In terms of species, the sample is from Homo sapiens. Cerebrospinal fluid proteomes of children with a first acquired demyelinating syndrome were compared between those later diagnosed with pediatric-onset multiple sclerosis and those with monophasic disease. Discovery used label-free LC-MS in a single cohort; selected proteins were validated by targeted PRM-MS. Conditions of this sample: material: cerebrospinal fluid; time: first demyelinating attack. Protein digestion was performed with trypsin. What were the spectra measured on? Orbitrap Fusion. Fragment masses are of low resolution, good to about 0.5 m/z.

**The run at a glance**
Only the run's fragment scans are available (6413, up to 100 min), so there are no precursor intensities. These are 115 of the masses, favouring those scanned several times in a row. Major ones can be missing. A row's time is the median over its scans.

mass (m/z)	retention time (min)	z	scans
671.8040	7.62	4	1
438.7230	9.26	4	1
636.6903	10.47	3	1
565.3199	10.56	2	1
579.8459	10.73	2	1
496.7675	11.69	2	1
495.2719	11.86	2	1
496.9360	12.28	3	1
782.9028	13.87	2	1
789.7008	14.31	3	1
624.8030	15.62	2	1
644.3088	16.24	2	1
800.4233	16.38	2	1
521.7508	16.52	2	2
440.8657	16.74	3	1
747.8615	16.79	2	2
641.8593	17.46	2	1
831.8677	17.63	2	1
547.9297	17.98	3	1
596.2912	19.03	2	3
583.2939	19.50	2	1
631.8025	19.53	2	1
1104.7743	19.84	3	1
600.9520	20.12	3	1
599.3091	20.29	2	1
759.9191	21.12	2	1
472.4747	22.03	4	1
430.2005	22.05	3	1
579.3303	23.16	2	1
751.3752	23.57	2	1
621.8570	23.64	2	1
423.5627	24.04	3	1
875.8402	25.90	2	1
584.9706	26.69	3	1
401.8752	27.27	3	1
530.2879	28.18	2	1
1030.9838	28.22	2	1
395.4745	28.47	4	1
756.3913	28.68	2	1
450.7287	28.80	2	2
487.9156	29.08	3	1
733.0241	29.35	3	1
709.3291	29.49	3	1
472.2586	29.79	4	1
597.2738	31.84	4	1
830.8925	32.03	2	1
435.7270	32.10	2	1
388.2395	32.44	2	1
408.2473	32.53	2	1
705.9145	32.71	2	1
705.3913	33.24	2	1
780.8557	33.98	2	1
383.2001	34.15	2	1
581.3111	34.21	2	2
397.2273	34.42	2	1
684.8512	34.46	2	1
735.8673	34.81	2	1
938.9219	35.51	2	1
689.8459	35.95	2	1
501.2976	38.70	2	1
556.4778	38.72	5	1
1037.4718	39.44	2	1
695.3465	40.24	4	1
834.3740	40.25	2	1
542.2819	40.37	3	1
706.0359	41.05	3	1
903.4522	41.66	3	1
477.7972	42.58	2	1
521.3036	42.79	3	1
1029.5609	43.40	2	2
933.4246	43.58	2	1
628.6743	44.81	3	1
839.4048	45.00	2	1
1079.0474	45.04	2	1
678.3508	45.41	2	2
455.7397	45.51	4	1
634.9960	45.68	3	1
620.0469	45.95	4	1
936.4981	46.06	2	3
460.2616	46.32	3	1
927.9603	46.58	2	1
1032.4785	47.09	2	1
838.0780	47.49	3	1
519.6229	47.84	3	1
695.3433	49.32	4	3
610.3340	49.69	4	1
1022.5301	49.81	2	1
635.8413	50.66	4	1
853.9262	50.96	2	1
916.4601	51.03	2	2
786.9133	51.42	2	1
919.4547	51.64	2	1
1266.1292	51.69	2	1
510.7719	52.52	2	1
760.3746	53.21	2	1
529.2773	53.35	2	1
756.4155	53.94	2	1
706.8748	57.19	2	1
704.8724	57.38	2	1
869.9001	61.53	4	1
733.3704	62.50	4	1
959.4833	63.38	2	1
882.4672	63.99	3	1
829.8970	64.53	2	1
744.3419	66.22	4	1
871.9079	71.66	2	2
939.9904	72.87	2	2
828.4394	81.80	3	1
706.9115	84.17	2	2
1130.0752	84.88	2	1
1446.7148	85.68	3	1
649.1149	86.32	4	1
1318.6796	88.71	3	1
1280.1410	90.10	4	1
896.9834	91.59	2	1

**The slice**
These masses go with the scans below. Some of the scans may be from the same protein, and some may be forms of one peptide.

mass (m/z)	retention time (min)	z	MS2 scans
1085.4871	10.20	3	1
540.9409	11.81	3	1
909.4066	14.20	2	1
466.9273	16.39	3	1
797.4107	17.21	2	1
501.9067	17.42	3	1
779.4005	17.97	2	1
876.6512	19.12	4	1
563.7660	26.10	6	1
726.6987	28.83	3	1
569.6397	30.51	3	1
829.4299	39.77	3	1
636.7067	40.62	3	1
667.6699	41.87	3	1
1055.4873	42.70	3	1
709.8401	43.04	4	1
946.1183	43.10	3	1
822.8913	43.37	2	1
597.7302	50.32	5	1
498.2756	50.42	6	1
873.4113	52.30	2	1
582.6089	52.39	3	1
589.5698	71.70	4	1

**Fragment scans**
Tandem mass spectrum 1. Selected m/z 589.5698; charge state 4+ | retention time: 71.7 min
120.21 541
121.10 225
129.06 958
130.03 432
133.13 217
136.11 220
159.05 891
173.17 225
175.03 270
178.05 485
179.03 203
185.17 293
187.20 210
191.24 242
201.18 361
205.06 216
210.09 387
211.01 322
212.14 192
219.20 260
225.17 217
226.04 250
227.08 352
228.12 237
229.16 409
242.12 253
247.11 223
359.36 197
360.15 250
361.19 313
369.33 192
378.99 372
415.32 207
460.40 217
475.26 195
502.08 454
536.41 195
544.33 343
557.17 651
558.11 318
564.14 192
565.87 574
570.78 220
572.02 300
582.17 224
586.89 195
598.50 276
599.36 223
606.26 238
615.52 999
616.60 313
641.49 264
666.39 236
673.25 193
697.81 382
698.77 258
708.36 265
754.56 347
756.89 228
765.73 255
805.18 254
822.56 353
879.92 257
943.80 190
What each peak is: 159.05 (W immonium) | 175.03 (y1) | 201.18 (a2) | 229.16 (b2) | 359.36 (y3) | 502.08 (y9 2+) | 544.33 (y5) | 565.87 (y10 2+) | 615.52 (y11 2+) | 708.36 (y12 2+) | 765.73 (y13 2+) | 822.56 (y14 2+) | 943.80 (y16 2+)
Rank 1: LDLQEINNWVQAQMKGKLAR (confidence 0.99)

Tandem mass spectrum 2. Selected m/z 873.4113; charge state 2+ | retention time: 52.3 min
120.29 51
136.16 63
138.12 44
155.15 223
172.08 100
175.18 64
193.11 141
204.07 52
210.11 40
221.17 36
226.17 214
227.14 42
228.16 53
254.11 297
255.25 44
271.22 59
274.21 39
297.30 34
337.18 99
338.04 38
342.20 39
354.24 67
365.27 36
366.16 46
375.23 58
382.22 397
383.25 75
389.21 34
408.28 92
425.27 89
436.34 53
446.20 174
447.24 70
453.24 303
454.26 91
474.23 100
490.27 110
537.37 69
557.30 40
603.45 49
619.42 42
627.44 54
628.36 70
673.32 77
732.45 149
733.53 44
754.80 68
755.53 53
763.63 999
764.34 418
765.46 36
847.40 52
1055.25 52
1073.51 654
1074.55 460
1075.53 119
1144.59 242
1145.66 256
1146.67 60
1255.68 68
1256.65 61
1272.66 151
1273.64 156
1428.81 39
What each peak is: 136.16 (Y immonium) | 175.18 (y1) | 193.11 (a2) | 204.07 (b2-NH3) | 221.17 (b2) | 375.23 (b4) | 446.20 (a5) | 474.23 (b5) | 490.27 (y3) | 537.37 (y8 2+) | 619.42 (y4) | 673.32 (b7) | 732.45 (y5) | 733.53 (y5 M+1) | 763.63 (y13 2+) | 847.40 (y6) | 1073.51 (y8) | 1074.55 (y8 M+1) | 1144.59 (y9) | 1255.68 (y10-NH3) | 1256.65 (b12) | 1272.66 (y10) | 1428.81 (y12)
Rank 1: GYPGVQAPEDLEWER (confidence 0.99)

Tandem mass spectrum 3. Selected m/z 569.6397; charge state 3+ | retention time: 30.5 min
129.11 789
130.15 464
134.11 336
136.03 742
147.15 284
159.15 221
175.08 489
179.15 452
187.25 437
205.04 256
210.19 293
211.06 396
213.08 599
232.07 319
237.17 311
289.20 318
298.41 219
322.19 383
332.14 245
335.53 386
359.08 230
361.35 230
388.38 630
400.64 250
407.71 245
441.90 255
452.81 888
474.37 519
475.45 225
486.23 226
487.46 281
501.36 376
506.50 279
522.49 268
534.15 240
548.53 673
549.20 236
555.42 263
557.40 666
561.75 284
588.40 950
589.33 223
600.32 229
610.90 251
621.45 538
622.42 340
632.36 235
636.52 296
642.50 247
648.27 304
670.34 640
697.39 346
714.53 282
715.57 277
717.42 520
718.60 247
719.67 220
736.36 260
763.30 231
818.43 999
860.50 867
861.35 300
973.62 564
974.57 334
What each peak is: 136.03 (Y immonium) | 175.08 (y1) | 232.07 (y2) | 474.37 (y4) | 475.45 (y4 M+1) | 487.46 (b7 2+) | 621.45 (y5) | 697.39 (b5) | 860.50 (b6) | 861.35 (b6 M+1) | 973.62 (b7) | 974.57 (b7 M+1)
Rank 1: IRYYTYLIM(+15.99)NKGR (confidence 0.99)

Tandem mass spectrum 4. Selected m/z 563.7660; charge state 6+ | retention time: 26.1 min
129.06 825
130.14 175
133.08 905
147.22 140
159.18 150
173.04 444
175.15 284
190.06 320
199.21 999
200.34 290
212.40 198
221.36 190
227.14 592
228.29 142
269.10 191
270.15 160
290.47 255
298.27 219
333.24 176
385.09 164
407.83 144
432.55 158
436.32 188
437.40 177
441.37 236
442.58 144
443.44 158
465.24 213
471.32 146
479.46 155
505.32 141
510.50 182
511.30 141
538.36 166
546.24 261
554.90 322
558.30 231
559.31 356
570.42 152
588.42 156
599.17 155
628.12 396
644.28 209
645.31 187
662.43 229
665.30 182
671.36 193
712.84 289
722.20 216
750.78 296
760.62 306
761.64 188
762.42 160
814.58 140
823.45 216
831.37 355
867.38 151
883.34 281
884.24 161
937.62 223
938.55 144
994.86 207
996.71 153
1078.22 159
What each peak is: 159.18 (W immonium) | 175.15 (y1) | 221.36 (y3 2+) | 333.24 (y5 2+) | 441.37 (y3) | 505.32 (y8 2+) | 570.42 (b5) | 662.43 (y10 2+) | 665.30 (y5) | 671.36 (b6) | 760.62 (y12 2+) | 831.37 (b7)
Rank 1: NLREGTC(+57.02)PEAPTDEC(+57.02)KPVKWC(+57.02)ALSHHER (confidence 0.90)

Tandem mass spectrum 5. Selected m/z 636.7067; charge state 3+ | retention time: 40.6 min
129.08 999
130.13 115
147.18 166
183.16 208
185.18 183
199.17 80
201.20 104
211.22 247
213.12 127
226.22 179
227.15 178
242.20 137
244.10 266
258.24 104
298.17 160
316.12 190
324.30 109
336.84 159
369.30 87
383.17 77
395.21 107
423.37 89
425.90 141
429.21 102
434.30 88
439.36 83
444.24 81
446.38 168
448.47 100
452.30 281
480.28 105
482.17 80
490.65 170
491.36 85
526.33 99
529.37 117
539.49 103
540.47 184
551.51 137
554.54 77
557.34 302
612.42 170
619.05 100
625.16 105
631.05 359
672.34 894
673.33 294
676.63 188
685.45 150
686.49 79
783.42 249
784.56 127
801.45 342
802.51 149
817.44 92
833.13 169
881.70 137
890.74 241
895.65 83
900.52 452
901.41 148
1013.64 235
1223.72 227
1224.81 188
What each peak is: 129.08 (y1-H2O) | 147.18 (y1) | 226.22 (b2-H2O) | 244.10 (b2) | 429.21 (y4-NH3) | 444.24 (b4) | 446.38 (y4) | 448.47 (b8 2+) | 529.37 (a5) | 554.54 (b10 2+) | 557.34 (b5) | 612.42 (y11 2+) | 619.05 (b11 2+) | 631.05 (p-H2O 3+) | 672.34 (y6) | 673.33 (y6 M+1) | 676.63 (y12 2+) | 685.45 (b6) | 686.49 (b6 M+1) | 783.42 (y7-H2O) | 784.56 (y7-H2O M+1) | 801.45 (y7) | 802.51 (y7 M+1) | 833.13 (y15 2+) | 881.70 (b16 2+ or y16-H2O 2+) | 890.74 (y16 2+) | 895.65 (b8) | 900.52 (y8) | 901.41 (y8 M+1) | 1013.64 (y9) | 1223.72 (y11) | 1224.81 (y11 M+1)
Rank 1: KDTVIKPLLVEPEGLEK (confidence 0.99)

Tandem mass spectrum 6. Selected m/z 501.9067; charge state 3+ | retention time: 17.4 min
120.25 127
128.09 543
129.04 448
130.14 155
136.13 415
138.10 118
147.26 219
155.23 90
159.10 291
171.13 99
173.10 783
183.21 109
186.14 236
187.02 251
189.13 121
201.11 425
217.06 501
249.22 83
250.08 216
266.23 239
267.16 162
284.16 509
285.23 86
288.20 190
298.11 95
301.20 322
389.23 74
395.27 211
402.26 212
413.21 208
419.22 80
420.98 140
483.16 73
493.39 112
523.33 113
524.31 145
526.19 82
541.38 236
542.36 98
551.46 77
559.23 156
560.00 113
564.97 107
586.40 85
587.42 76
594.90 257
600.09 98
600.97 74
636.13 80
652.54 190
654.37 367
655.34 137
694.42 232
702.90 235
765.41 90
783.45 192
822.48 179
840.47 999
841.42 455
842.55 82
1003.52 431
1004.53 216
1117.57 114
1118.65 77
What each peak is: 136.13 (Y immonium) | 147.26 (y1) | 173.10 (a2) | 183.21 (b2-H2O) | 201.11 (b2) | 266.23 (y2-H2O) | 284.16 (y2) | 288.20 (a3) | 298.11 (b3-H2O) | 395.27 (y3-H2O) | 413.21 (y3) | 420.98 (y7 2+) | 483.16 (b5-H2O) | 493.39 (y8-H2O 2+) | 523.33 (y4-H2O) | 524.31 (y4-NH3) | 541.38 (y4) | 542.36 (y4 M+1) | 559.23 (y9 2+) | 594.90 (y10 2+) | 652.54 (y11 2+) | 654.37 (y5) | 655.34 (y5 M+1) | 702.90 (y12 2+) | 765.41 (y6-H2O) | 783.45 (y6) | 840.47 (y7) | 841.42 (y7 M+1) | 1003.52 (y8) | 1004.53 (y8 M+1) | 1117.57 (y9) | 1118.65 (y9 M+1)
Rank 1: VTDANYGELQEHK (confidence 0.99)

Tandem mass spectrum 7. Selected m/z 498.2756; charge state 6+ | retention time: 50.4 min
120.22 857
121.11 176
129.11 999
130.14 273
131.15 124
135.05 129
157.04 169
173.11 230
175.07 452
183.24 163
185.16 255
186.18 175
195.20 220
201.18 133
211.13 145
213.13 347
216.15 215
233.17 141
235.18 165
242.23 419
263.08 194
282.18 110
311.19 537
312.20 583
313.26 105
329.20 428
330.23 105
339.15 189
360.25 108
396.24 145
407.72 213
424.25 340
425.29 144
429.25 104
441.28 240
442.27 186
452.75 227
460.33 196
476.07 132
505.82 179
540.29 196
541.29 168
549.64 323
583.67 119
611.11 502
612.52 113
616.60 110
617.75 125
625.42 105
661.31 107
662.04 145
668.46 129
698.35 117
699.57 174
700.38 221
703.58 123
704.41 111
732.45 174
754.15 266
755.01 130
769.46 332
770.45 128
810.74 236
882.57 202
What each peak is: 120.22 (F immonium) | 175.07 (y1) | 242.23 (b2) | 311.19 (b3-H2O) | 312.20 (y2) | 329.20 (b3) | 424.25 (y3-NH3 or b4-H2O) | 441.28 (y3) | 505.82 (y8 2+) | 540.29 (y4) | 611.11 (y10 2+) | 668.46 (y5) | 703.58 (y12 2+) | 754.15 (y13 2+) | 769.46 (y6) | 770.45 (y6 M+1) | 810.74 (y14 2+) | 882.57 (y7)
Rank 1: LQSLFDSPDFSKITGKPIKLTQVEHR (confidence 0.99)

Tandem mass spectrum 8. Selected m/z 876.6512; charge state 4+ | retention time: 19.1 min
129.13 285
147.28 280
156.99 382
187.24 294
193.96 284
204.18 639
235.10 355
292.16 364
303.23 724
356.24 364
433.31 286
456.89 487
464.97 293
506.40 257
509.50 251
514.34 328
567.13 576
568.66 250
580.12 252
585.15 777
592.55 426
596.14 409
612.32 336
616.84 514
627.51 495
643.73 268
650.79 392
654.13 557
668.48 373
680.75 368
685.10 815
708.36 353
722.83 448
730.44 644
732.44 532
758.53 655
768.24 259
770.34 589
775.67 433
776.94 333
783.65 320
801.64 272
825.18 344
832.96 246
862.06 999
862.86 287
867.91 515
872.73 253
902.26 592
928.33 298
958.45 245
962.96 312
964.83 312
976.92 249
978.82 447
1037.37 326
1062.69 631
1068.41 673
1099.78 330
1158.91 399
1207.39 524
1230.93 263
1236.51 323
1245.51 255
What each peak is: 156.99 (y1-H2O or b2-H2O) | 303.23 (y2) | 708.36 (y19 3+) | 776.94 (y14 2+) | 976.92 (b19 2+) | 1158.91 (y21 2+) | 1207.39 (y11)
Rank 1: SSQGGSLPSEEKGHPQEESEESNVSM(+15.99)ASLGEKR (confidence 0.80)

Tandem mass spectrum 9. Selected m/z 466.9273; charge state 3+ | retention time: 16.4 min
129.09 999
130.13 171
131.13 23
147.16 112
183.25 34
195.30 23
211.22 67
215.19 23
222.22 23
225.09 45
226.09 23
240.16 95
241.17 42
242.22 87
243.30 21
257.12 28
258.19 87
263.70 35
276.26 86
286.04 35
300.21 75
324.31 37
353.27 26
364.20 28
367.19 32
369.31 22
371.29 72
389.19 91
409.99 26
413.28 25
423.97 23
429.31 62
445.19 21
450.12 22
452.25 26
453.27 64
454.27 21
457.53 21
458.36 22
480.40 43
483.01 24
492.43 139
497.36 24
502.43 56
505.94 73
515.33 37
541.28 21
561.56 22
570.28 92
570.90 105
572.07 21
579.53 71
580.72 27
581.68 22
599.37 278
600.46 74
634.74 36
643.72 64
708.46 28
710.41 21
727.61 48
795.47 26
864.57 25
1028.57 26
What each peak is: 129.09 (y1-H2O) | 147.16 (y1) | 240.16 (b4-H2O 2+) | 242.22 (y2-H2O) | 371.29 (y3-H2O) | 389.19 (y3) | 505.94 (b9 2+) | 570.28 (b10 2+ or y10 2+)
Rank 1: LM(+15.99)VHVIEATELK (confidence 0.95)

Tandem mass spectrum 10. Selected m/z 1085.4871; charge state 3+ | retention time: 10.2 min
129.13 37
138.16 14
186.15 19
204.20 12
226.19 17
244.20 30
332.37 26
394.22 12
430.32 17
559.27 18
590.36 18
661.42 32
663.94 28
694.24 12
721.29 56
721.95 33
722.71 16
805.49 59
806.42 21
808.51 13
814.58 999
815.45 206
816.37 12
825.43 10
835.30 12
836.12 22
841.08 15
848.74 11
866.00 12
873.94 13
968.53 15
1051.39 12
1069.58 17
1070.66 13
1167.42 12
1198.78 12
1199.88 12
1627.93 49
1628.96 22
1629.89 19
What each peak is: 661.42 (b6) | 721.29 (b12 2+)
Rank 1: QAATEC(+57.02)M(+15.99)C(+57.02)NM(+15.99)VLHKEVQERFLADGNDR (confidence 0.60)

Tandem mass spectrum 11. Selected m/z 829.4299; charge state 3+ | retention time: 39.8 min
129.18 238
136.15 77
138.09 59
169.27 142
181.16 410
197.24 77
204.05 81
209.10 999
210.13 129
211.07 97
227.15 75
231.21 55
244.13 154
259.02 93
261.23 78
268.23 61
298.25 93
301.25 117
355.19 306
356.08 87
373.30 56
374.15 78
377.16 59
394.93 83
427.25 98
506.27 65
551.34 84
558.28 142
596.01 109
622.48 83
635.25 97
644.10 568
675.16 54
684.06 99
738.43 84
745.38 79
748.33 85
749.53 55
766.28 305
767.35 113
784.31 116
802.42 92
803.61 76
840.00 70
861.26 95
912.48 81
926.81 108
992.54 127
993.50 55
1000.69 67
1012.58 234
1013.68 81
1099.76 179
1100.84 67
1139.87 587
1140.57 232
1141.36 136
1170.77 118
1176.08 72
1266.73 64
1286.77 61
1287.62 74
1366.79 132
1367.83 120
What each peak is: 129.18 (y1-H2O) | 136.15 (Y immonium) | 181.16 (a2) | 209.10 (b2) | 227.15 (y2-NH3) | 244.13 (y2) | 301.25 (y3) | 373.30 (y7 2+) | 377.16 (b4) | 506.27 (b5) | 635.25 (b6) | 684.06 (y14 2+) | 745.38 (y7) | 748.33 (b7-H2O or y15 2+) | 766.28 (b7) | 767.35 (b7 M+1) | 802.42 (y8) | 861.26 (y17 2+) | 926.81 (y18 2+) | 992.54 (b9) | 993.50 (b9 M+1) | 1012.58 (y10) | 1013.68 (y10 M+1) | 1099.76 (y11) | 1100.84 (y11 M+1) | 1139.87 (y22 2+) | 1170.77 (b23 2+ or y12) | 1366.79 (y14) | 1367.83 (y14 M+1)
Rank 1: HAPAEEMPEKPVASPLGPALYGPK (confidence 0.99)

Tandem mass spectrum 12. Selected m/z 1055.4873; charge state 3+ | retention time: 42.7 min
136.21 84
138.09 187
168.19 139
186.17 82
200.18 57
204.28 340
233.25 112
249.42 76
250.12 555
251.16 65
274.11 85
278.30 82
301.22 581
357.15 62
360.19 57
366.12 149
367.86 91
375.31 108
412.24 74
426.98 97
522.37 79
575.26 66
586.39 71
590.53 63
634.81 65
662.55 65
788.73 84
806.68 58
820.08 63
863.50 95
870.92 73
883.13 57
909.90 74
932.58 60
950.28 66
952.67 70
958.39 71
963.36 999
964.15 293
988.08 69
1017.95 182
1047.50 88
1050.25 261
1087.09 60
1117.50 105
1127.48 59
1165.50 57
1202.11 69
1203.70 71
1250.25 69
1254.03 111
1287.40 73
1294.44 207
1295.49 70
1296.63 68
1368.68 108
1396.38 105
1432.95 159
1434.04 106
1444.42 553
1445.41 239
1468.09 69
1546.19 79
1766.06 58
What each peak is: 136.21 (Y immonium) | 186.17 (y2-H2O) | 204.28 (y2) | 250.12 (a2) | 278.30 (b2) | 301.22 (y3) | 357.15 (b3-H2O) | 375.31 (b3) | 412.24 (y4-H2O) | 575.26 (b5) | 932.58 (b8) | 963.36 (y26 3+) | 1017.95 (y27 3+) | 1117.50 (y20 2+) | 1432.95 (b25 2+) | 1444.42 (y26 2+) | 1766.06 (y16)
Rank 1: NYPSLELDKMAHGYGEESEEERGLEPGK (confidence 0.90)

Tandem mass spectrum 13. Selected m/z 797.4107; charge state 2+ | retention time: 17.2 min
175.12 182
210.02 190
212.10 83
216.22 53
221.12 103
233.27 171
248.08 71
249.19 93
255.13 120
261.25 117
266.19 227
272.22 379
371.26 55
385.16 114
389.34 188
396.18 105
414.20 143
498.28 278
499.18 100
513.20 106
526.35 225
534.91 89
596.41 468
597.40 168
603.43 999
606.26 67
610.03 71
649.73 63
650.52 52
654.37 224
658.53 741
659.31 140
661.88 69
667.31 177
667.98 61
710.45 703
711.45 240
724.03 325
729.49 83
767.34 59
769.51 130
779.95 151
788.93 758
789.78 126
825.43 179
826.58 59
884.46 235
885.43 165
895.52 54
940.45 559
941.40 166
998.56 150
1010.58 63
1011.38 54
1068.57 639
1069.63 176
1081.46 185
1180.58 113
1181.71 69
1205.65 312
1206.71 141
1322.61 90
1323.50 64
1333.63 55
What each peak is: 175.12 (y1) | 255.13 (y2-NH3) | 272.22 (y2) | 371.26 (a4) | 513.20 (y5) | 661.88 (b13 2+) | 710.45 (b14 2+) | 895.52 (b8) | 1010.58 (b9) | 1081.46 (b10) | 1322.61 (b13) | 1323.50 (b13 M+1)
Rank 1: LLDGPRGWDASPGPR (confidence 0.90)

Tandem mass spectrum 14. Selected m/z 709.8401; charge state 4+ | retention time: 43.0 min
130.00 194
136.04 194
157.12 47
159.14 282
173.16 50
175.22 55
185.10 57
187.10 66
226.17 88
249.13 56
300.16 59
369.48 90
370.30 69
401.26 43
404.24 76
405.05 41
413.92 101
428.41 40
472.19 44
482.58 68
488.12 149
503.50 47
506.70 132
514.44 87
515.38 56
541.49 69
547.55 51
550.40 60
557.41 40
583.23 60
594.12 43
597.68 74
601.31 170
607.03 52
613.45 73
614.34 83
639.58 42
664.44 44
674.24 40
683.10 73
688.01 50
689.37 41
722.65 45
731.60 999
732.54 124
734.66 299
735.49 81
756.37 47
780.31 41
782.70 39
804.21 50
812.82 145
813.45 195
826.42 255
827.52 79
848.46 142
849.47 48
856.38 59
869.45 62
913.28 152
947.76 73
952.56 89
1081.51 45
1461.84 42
What each peak is: 136.04 (Y immonium) | 157.12 (y1-H2O) | 159.14 (W immonium) | 175.22 (y1) | 404.24 (y3) | 413.92 (b7 2+) | 472.19 (b4) | 488.12 (y13 3+) | 503.50 (y4) | 506.70 (b8 2+) | 550.40 (b9 2+) | 583.23 (b5-H2O) | 601.31 (b5) | 607.03 (b10 2+) | 614.34 (y5-H2O) | 639.58 (y11 2+) | 683.10 (y12 2+) | 731.60 (y13 2+) | 780.31 (b13 2+) | 812.82 (y14 2+) | 826.42 (b7) | 827.52 (b7 M+1) | 848.46 (y7) | 849.47 (y7 M+1) | 869.45 (y15 2+) | 913.28 (y16 2+) | 1081.51 (b9-H2O) | 1461.84 (y13)
Rank 1: ERADEPQWSLYPSDSQVSEEVKTR (confidence 0.99)

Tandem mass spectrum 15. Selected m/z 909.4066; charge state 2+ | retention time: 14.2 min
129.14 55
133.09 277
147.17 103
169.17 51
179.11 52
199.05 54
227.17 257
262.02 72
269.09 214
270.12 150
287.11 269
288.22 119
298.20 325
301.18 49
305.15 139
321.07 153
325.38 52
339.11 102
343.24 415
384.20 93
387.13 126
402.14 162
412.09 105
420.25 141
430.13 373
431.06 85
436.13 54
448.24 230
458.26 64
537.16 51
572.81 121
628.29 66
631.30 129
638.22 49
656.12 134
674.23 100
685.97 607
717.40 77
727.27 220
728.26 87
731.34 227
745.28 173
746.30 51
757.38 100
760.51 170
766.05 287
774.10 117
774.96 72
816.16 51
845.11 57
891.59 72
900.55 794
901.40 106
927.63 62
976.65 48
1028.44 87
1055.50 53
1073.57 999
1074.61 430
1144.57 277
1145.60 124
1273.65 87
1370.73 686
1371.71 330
What each peak is: 129.14 (y1-H2O) | 147.17 (y1) | 169.17 (b2-H2O) | 325.38 (y3-H2O) | 343.24 (y3) | 420.25 (a4) | 430.13 (b4-H2O) | 431.06 (b4-H2O M+1) | 448.24 (b4) | 537.16 (y9 2+) | 572.81 (y10 2+) | 628.29 (y11-H2O 2+) | 631.30 (y5) | 674.23 (b6) | 685.97 (y12 2+) | 717.40 (a7) | 727.27 (b7-H2O) | 728.26 (b7-H2O M+1) | 745.28 (b7) | 746.30 (b7 M+1) | 760.51 (y6) | 766.05 (y13 2+) | 845.11 (y15 2+) | 900.55 (p-H2O 2+) | 976.65 (y8) | 1055.50 (y9-H2O) | 1073.57 (y9) | 1074.61 (y9 M+1) | 1144.57 (y10) | 1145.60 (y10 M+1) | 1273.65 (y11) | 1370.73 (y12) | 1371.71 (y12 M+1)
Rank 1: EGTC(+57.02)PEAPTDEC(+57.02)KPVK (confidence 0.99)

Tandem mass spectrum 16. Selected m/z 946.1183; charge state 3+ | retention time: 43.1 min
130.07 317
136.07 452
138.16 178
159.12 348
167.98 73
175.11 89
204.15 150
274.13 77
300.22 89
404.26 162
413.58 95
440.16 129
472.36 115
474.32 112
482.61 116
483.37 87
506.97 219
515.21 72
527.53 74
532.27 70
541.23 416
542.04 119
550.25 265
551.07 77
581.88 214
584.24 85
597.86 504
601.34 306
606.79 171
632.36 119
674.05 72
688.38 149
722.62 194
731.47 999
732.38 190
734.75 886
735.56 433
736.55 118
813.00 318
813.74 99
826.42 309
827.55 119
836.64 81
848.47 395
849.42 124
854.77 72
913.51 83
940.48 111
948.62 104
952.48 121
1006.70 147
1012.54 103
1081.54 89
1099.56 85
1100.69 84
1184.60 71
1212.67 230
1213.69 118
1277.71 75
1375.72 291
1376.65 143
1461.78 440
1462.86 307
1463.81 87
The same neutral mass as scan 14, at another charge and at about the same time. Shared peaks include that scan's b9 2+, b10 2+, y1, y3, y7, y13, y13 2+ and y14 2+.
What each peak is: 136.07 (Y immonium) | 159.12 (W immonium) | 175.11 (y1) | 404.26 (y3) | 472.36 (b4) | 474.32 (y8 2+) | 506.97 (b8 2+) | 550.25 (b9 2+) | 581.88 (y10 2+) | 584.24 (b5-NH3) | 601.34 (b5) | 606.79 (b10 2+) | 632.36 (y5) | 674.05 (y12-H2O 2+) | 688.38 (b11 2+) | 722.62 (y13-H2O 2+) | 731.47 (y13 2+) | 813.00 (y14 2+) | 826.42 (b7) | 827.55 (b7 M+1) | 848.47 (y7) | 849.42 (y7 M+1) | 854.77 (b22 3+) | 940.48 (p-H2O 3+) | 1012.54 (b8) | 1081.54 (b9-H2O) | 1099.56 (b9) | 1184.60 (a10) | 1212.67 (b10) | 1213.69 (b10 M+1) | 1277.71 (y11) | 1375.72 (b11) | 1376.65 (b11 M+1) | 1461.78 (y13) | 1462.86 (y13 M+1)
Rank 1: ERADEPQWSLYPSDSQVSEEVKTR (confidence 0.99)

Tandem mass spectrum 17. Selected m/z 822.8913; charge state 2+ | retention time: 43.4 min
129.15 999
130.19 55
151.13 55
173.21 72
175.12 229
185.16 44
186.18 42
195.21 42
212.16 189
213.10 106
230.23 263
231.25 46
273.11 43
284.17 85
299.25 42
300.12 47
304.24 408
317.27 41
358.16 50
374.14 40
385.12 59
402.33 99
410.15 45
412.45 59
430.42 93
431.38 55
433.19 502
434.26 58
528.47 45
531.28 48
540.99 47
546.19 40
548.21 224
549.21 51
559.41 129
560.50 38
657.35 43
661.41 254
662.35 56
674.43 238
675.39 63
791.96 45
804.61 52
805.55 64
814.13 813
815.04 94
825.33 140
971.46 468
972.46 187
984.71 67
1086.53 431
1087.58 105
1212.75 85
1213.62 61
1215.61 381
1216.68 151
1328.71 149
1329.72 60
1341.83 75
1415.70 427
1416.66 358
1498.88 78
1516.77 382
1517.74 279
What each peak is: 175.12 (y1) | 212.16 (b2-H2O) | 230.23 (b2) | 299.25 (b3-H2O) | 300.12 (b3-NH3) | 304.24 (y2) | 317.27 (b3) | 402.33 (a4) | 412.45 (b4-H2O) | 430.42 (b4) | 433.19 (y3) | 434.26 (y3 M+1) | 531.28 (y4-NH3) | 548.21 (y4) | 549.21 (y4 M+1) | 559.41 (b5) | 560.50 (b5 M+1) | 657.35 (b6-NH3) | 661.41 (y5) | 662.35 (y5 M+1) | 674.43 (b6) | 675.39 (b6 M+1) | 814.13 (p-H2O 2+) | 971.46 (y7) | 972.46 (y7 M+1) | 984.71 (b8) | 1086.53 (y8) | 1087.58 (y8 M+1) | 1212.75 (b10) | 1213.62 (b10 M+1) | 1215.61 (y9) | 1216.68 (y9 M+1) | 1328.71 (y10) | 1329.72 (y10 M+1) | 1341.83 (b11) | 1415.70 (y11) | 1416.66 (y11 M+1) | 1498.88 (y12-H2O) | 1516.77 (y12) | 1517.74 (y12 M+1)
Rank 1: KTSLEDFYLDEER (confidence 0.99)

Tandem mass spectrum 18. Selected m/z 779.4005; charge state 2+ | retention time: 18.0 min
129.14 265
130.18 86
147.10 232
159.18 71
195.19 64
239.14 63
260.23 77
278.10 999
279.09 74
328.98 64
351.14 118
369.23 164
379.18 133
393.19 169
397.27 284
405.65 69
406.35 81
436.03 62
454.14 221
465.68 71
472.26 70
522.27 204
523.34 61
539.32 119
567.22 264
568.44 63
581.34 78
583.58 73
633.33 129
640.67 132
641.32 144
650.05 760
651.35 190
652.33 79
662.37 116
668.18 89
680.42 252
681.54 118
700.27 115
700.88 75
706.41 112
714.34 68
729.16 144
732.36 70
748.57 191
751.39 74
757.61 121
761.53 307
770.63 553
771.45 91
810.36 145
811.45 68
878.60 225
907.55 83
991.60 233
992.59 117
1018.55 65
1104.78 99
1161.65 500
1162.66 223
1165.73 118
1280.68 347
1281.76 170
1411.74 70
What each peak is: 129.14 (y1-H2O) | 147.10 (y1) | 159.18 (b2) | 278.10 (y2) | 369.23 (a4) | 379.18 (b4-H2O) | 393.19 (y3) | 397.27 (b4) | 454.14 (b5) | 522.27 (y4) | 523.34 (y4 M+1) | 539.32 (a6) | 567.22 (b6) | 581.34 (y10 2+) | 583.58 (b11 2+) | 633.33 (y5-H2O) | 650.05 (y11 2+) | 651.35 (y5) | 652.33 (y5 M+1) | 662.37 (b7-H2O) | 680.42 (b7) | 681.54 (b7 M+1) | 706.41 (b13 2+) | 729.16 (y13 2+) | 751.39 (a8) | 761.53 (b8-H2O) | 770.63 (p-H2O 2+) | 878.60 (y7) | 907.55 (b9) | 991.60 (y8) | 992.59 (y8 M+1) | 1018.55 (b10-H2O) | 1104.78 (y9) | 1161.65 (y10) | 1162.66 (y10 M+1) | 1165.73 (b11) | 1280.68 (b12) | 1281.76 (b12 M+1) | 1411.74 (b13)
Rank 1: TGTHGLLVKQ(+0.98)EDMK (confidence 0.98)

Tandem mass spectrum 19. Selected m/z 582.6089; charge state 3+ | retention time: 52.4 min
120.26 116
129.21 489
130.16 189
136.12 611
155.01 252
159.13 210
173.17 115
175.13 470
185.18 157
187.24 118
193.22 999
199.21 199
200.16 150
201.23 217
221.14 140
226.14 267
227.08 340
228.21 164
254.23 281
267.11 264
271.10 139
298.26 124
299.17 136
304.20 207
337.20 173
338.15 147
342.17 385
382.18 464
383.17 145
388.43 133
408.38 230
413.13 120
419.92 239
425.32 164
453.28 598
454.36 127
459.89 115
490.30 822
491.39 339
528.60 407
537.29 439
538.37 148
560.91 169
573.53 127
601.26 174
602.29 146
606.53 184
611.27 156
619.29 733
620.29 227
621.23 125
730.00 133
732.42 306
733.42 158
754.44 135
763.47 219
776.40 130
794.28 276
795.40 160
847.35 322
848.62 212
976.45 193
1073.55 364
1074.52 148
The same neutral mass as scan 2, in a different charge state and at about the same time. Recurring here: scan 2's y1, y3, y4, y5, y6, y8, y8 2+ and y13 2+.
What each peak is: 136.12 (Y immonium) | 159.13 (W immonium) | 175.13 (y1) | 193.22 (a2) | 221.14 (b2) | 304.20 (y2) | 337.20 (b7 2+) | 490.30 (y3) | 491.39 (y3 M+1) | 537.29 (y8 2+) | 601.26 (y4-H2O) | 619.29 (y4) | 620.29 (y4 M+1) | 732.42 (y5) | 733.42 (y5 M+1) | 763.47 (y13 2+) | 847.35 (y6) | 976.45 (y7) | 1073.55 (y8) | 1074.52 (y8 M+1)
Rank 1: GYPGVQAPEDLEWER (confidence 0.99)

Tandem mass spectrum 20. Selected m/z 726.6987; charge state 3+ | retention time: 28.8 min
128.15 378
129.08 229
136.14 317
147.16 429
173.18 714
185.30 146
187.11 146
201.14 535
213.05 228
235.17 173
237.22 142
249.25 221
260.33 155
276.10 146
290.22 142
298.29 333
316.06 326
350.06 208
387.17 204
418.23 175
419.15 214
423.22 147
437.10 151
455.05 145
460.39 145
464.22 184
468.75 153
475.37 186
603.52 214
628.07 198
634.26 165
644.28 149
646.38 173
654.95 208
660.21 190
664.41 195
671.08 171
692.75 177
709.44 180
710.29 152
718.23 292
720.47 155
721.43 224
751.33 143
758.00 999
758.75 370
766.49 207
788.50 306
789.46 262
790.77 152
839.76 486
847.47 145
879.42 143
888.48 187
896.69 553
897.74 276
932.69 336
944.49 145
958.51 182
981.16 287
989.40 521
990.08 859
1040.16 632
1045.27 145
Against scan 6, the neutral mass is about 674.38 Da heavier. Recurring here: scan 6's b2 and y1. Moved by the same mass, divided by the ion's charge: scan 6's y2 to 958.51 (y8 here), y7 2+ to 758.00 (y13 2+ here), y9 2+ to 896.69 (y15 2+ here), y11 2+ to 989.40 (y17 2+ here), y12 2+ to 1040.16 (y18 2+ here).
What each peak is: 136.14 (Y immonium) | 147.16 (y1) | 173.18 (a2) | 201.14 (b2) | 260.33 (y2) | 316.06 (b3) | 387.17 (b4) | 423.22 (y3) | 646.38 (b6-H2O) | 660.21 (y17 3+) | 664.41 (b6) | 721.43 (b7) | 758.00 (y13 2+) | 839.76 (y14 2+) | 896.69 (y15 2+) | 958.51 (y8) | 989.40 (y17 2+) | 1040.16 (y18 2+)
Rank 1: VTDANYGELQEHKAQAYLK (confidence 0.99)

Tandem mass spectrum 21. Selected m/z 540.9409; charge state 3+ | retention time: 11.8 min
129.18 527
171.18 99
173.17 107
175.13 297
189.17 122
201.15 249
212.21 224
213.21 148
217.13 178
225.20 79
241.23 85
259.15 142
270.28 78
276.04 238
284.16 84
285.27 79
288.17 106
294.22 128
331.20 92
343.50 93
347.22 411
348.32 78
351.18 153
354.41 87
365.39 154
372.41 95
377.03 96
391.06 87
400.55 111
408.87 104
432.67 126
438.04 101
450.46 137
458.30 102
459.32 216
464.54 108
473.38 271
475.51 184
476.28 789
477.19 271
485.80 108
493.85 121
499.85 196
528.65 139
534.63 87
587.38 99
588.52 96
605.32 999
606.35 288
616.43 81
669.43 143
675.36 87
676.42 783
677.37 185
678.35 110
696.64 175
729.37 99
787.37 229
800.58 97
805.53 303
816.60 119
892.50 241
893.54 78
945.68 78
What each peak is: 129.18 (y1-H2O) | 331.20 (y3-H2O) | 365.39 (b8 2+) | 450.46 (b10 2+) | 485.80 (b11 2+) | 616.43 (b7) | 729.37 (b8) | 800.58 (b9) | 892.50 (y9) | 893.54 (y9 M+1)
Rank 1: VSASSPSLAVASQSDSK (confidence 0.45)

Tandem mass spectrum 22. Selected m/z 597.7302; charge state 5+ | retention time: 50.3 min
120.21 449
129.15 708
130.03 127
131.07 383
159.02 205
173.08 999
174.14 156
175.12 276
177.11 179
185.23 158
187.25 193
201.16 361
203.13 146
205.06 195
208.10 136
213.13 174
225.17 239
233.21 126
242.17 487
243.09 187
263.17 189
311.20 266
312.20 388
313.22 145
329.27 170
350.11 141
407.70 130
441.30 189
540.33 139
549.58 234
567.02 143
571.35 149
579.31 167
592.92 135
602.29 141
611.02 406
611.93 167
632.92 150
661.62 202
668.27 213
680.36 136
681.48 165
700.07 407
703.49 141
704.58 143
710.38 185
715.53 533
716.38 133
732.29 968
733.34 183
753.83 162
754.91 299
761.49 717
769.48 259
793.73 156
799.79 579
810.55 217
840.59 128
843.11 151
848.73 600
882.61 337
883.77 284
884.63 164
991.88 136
The same neutral mass as scan 7, at another charge and at about the same time. The peaks in common include scan 7's y2, y3, y4, y5, y6, y7, y10 2+ and y12 2+.
What each peak is: 120.21 (F immonium) | 175.12 (y1) | 225.17 (b2-NH3) | 242.17 (b2) | 311.20 (b3-H2O) | 312.20 (y2) | 329.27 (b3) | 441.30 (y3) | 540.33 (y4) | 571.35 (b5-H2O) | 611.02 (y10 2+) | 668.27 (y5) | 700.07 (y18 3+) | 703.49 (y12 2+) | 732.29 (y19 3+) | 761.49 (y20 3+) | 769.48 (y6) | 799.79 (y21 3+) | 848.73 (y22 3+ or b23 3+) | 882.61 (y7) | 991.88 (y17 2+)
Rank 1: LQSLFDSPDFSKITGKPIKLTQVEHR (confidence 0.99)

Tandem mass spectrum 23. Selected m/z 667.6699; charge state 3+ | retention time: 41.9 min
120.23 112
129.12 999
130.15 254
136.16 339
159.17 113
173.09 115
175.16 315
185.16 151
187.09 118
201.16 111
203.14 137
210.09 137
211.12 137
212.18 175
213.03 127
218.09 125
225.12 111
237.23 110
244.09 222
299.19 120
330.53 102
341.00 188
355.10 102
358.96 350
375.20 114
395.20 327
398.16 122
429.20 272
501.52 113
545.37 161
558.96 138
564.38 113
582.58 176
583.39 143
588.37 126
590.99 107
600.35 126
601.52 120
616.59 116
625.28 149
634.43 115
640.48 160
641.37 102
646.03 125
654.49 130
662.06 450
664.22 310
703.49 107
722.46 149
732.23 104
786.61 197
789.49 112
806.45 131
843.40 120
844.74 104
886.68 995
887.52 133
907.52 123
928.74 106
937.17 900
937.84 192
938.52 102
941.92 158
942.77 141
What each peak is: 120.23 (F immonium) | 136.16 (Y immonium) | 159.17 (b3 2+) | 175.16 (y1) | 212.18 (b2-H2O) | 299.19 (b3-H2O) | 375.20 (y3) | 395.20 (y6 2+) | 590.99 (y9 2+) | 662.06 (p-H2O 3+) | 664.22 (y10 2+) | 786.61 (y12 2+) | 789.49 (y6) | 886.68 (y14 2+) | 937.17 (y15 2+)
Rank 1: KTSLEDFYLDEERTVR (confidence 0.99)

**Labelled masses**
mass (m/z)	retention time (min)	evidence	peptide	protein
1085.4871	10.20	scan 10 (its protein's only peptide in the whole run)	QAATEC(+57.02)M(+15.99)C(+57.02)NM(+15.99)VLHKEVQERFLADGNDR (uncertain)	UNC45B, if the peptide is right (rests on one peptide)
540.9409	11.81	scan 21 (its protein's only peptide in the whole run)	VSASSPSLAVASQSDSK (only a guess)	NR3C1, if the peptide is right (rests on one peptide)
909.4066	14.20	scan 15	EGTC(+57.02)PEAPTDEC(+57.02)KPVK	TF
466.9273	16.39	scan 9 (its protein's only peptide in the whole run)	LM(+15.99)VHVIEATELK	ITSN2 (rests on one peptide)
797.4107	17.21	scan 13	LLDGPRGWDASPGPR	PRRT3
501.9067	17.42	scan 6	VTDANYGELQEHK	VSTM2A
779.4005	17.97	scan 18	TGTHGLLVKQ(+0.98)EDMK	A2M
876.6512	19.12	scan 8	SSQGGSLPSEEKGHPQEESEESNVSM(+15.99)ASLGEKR (uncertain)	CHGB, if the peptide is right
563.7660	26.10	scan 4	NLREGTC(+57.02)PEAPTDEC(+57.02)KPVKWC(+57.02)ALSHHER	TF
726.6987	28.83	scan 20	VTDANYGELQEHKAQAYLK	VSTM2A
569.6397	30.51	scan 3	IRYYTYLIM(+15.99)NKGR	C3
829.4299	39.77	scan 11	HAPAEEMPEKPVASPLGPALYGPK	PRRT3
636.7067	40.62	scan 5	KDTVIKPLLVEPEGLEK	A2M
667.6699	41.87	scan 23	KTSLEDFYLDEERTVR	SERPINF1
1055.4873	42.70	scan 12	NYPSLELDKMAHGYGEESEEERGLEPGK	CHGB
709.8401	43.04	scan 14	ERADEPQWSLYPSDSQVSEEVKTR	CHGB
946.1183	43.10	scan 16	ERADEPQWSLYPSDSQVSEEVKTR	CHGB
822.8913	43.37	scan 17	KTSLEDFYLDEER	SERPINF1
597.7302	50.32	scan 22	LQSLFDSPDFSKITGKPIKLTQVEHR	SERPINF1
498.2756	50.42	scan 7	LQSLFDSPDFSKITGKPIKLTQVEHR	SERPINF1
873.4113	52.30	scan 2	GYPGVQAPEDLEWER	CHGB
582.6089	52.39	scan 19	GYPGVQAPEDLEWER	CHGB
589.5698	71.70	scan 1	LDLQEINNWVQAQMKGKLAR	SERPINF1

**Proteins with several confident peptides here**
- Scans 1, 7, 17, 22 and 23: 4 peptides of Pigment epithelium-derived factor (SERPINF1, P36955). These scans cover residues 175-194, 225-240 and 334-359 of its 418 residues.
- Scans 2, 12, 14, 16 and 19: 3 peptides of Secretogranin-1 (CHGB, P05060). These scans cover residues 132-155, 347-361 and 388-415 of its 677 residues. Scan 8 may belong here too.
- Scans 4 and 15: 2 peptides of Serotransferrin (TF, P02787). These scans cover residues 344-371 of its 698 residues.
- Scans 5 and 18: 2 peptides of Alpha-2-macroglobulin (A2M, P01023). These scans cover residues 508-521 and 896-912 of its 1474 residues.
- Scans 6 and 20: 2 peptides of V-set and transmembrane domain-containing protein 2A (VSTM2A, Q8TAG5). These scans cover residues 129-147 of its 236 residues.
- Scans 11 and 13: 2 peptides of Proline-rich transmembrane protein 3 (PRRT3, Q5FWE3). These scans cover residues 77-100 and 624-638 of its 981 residues.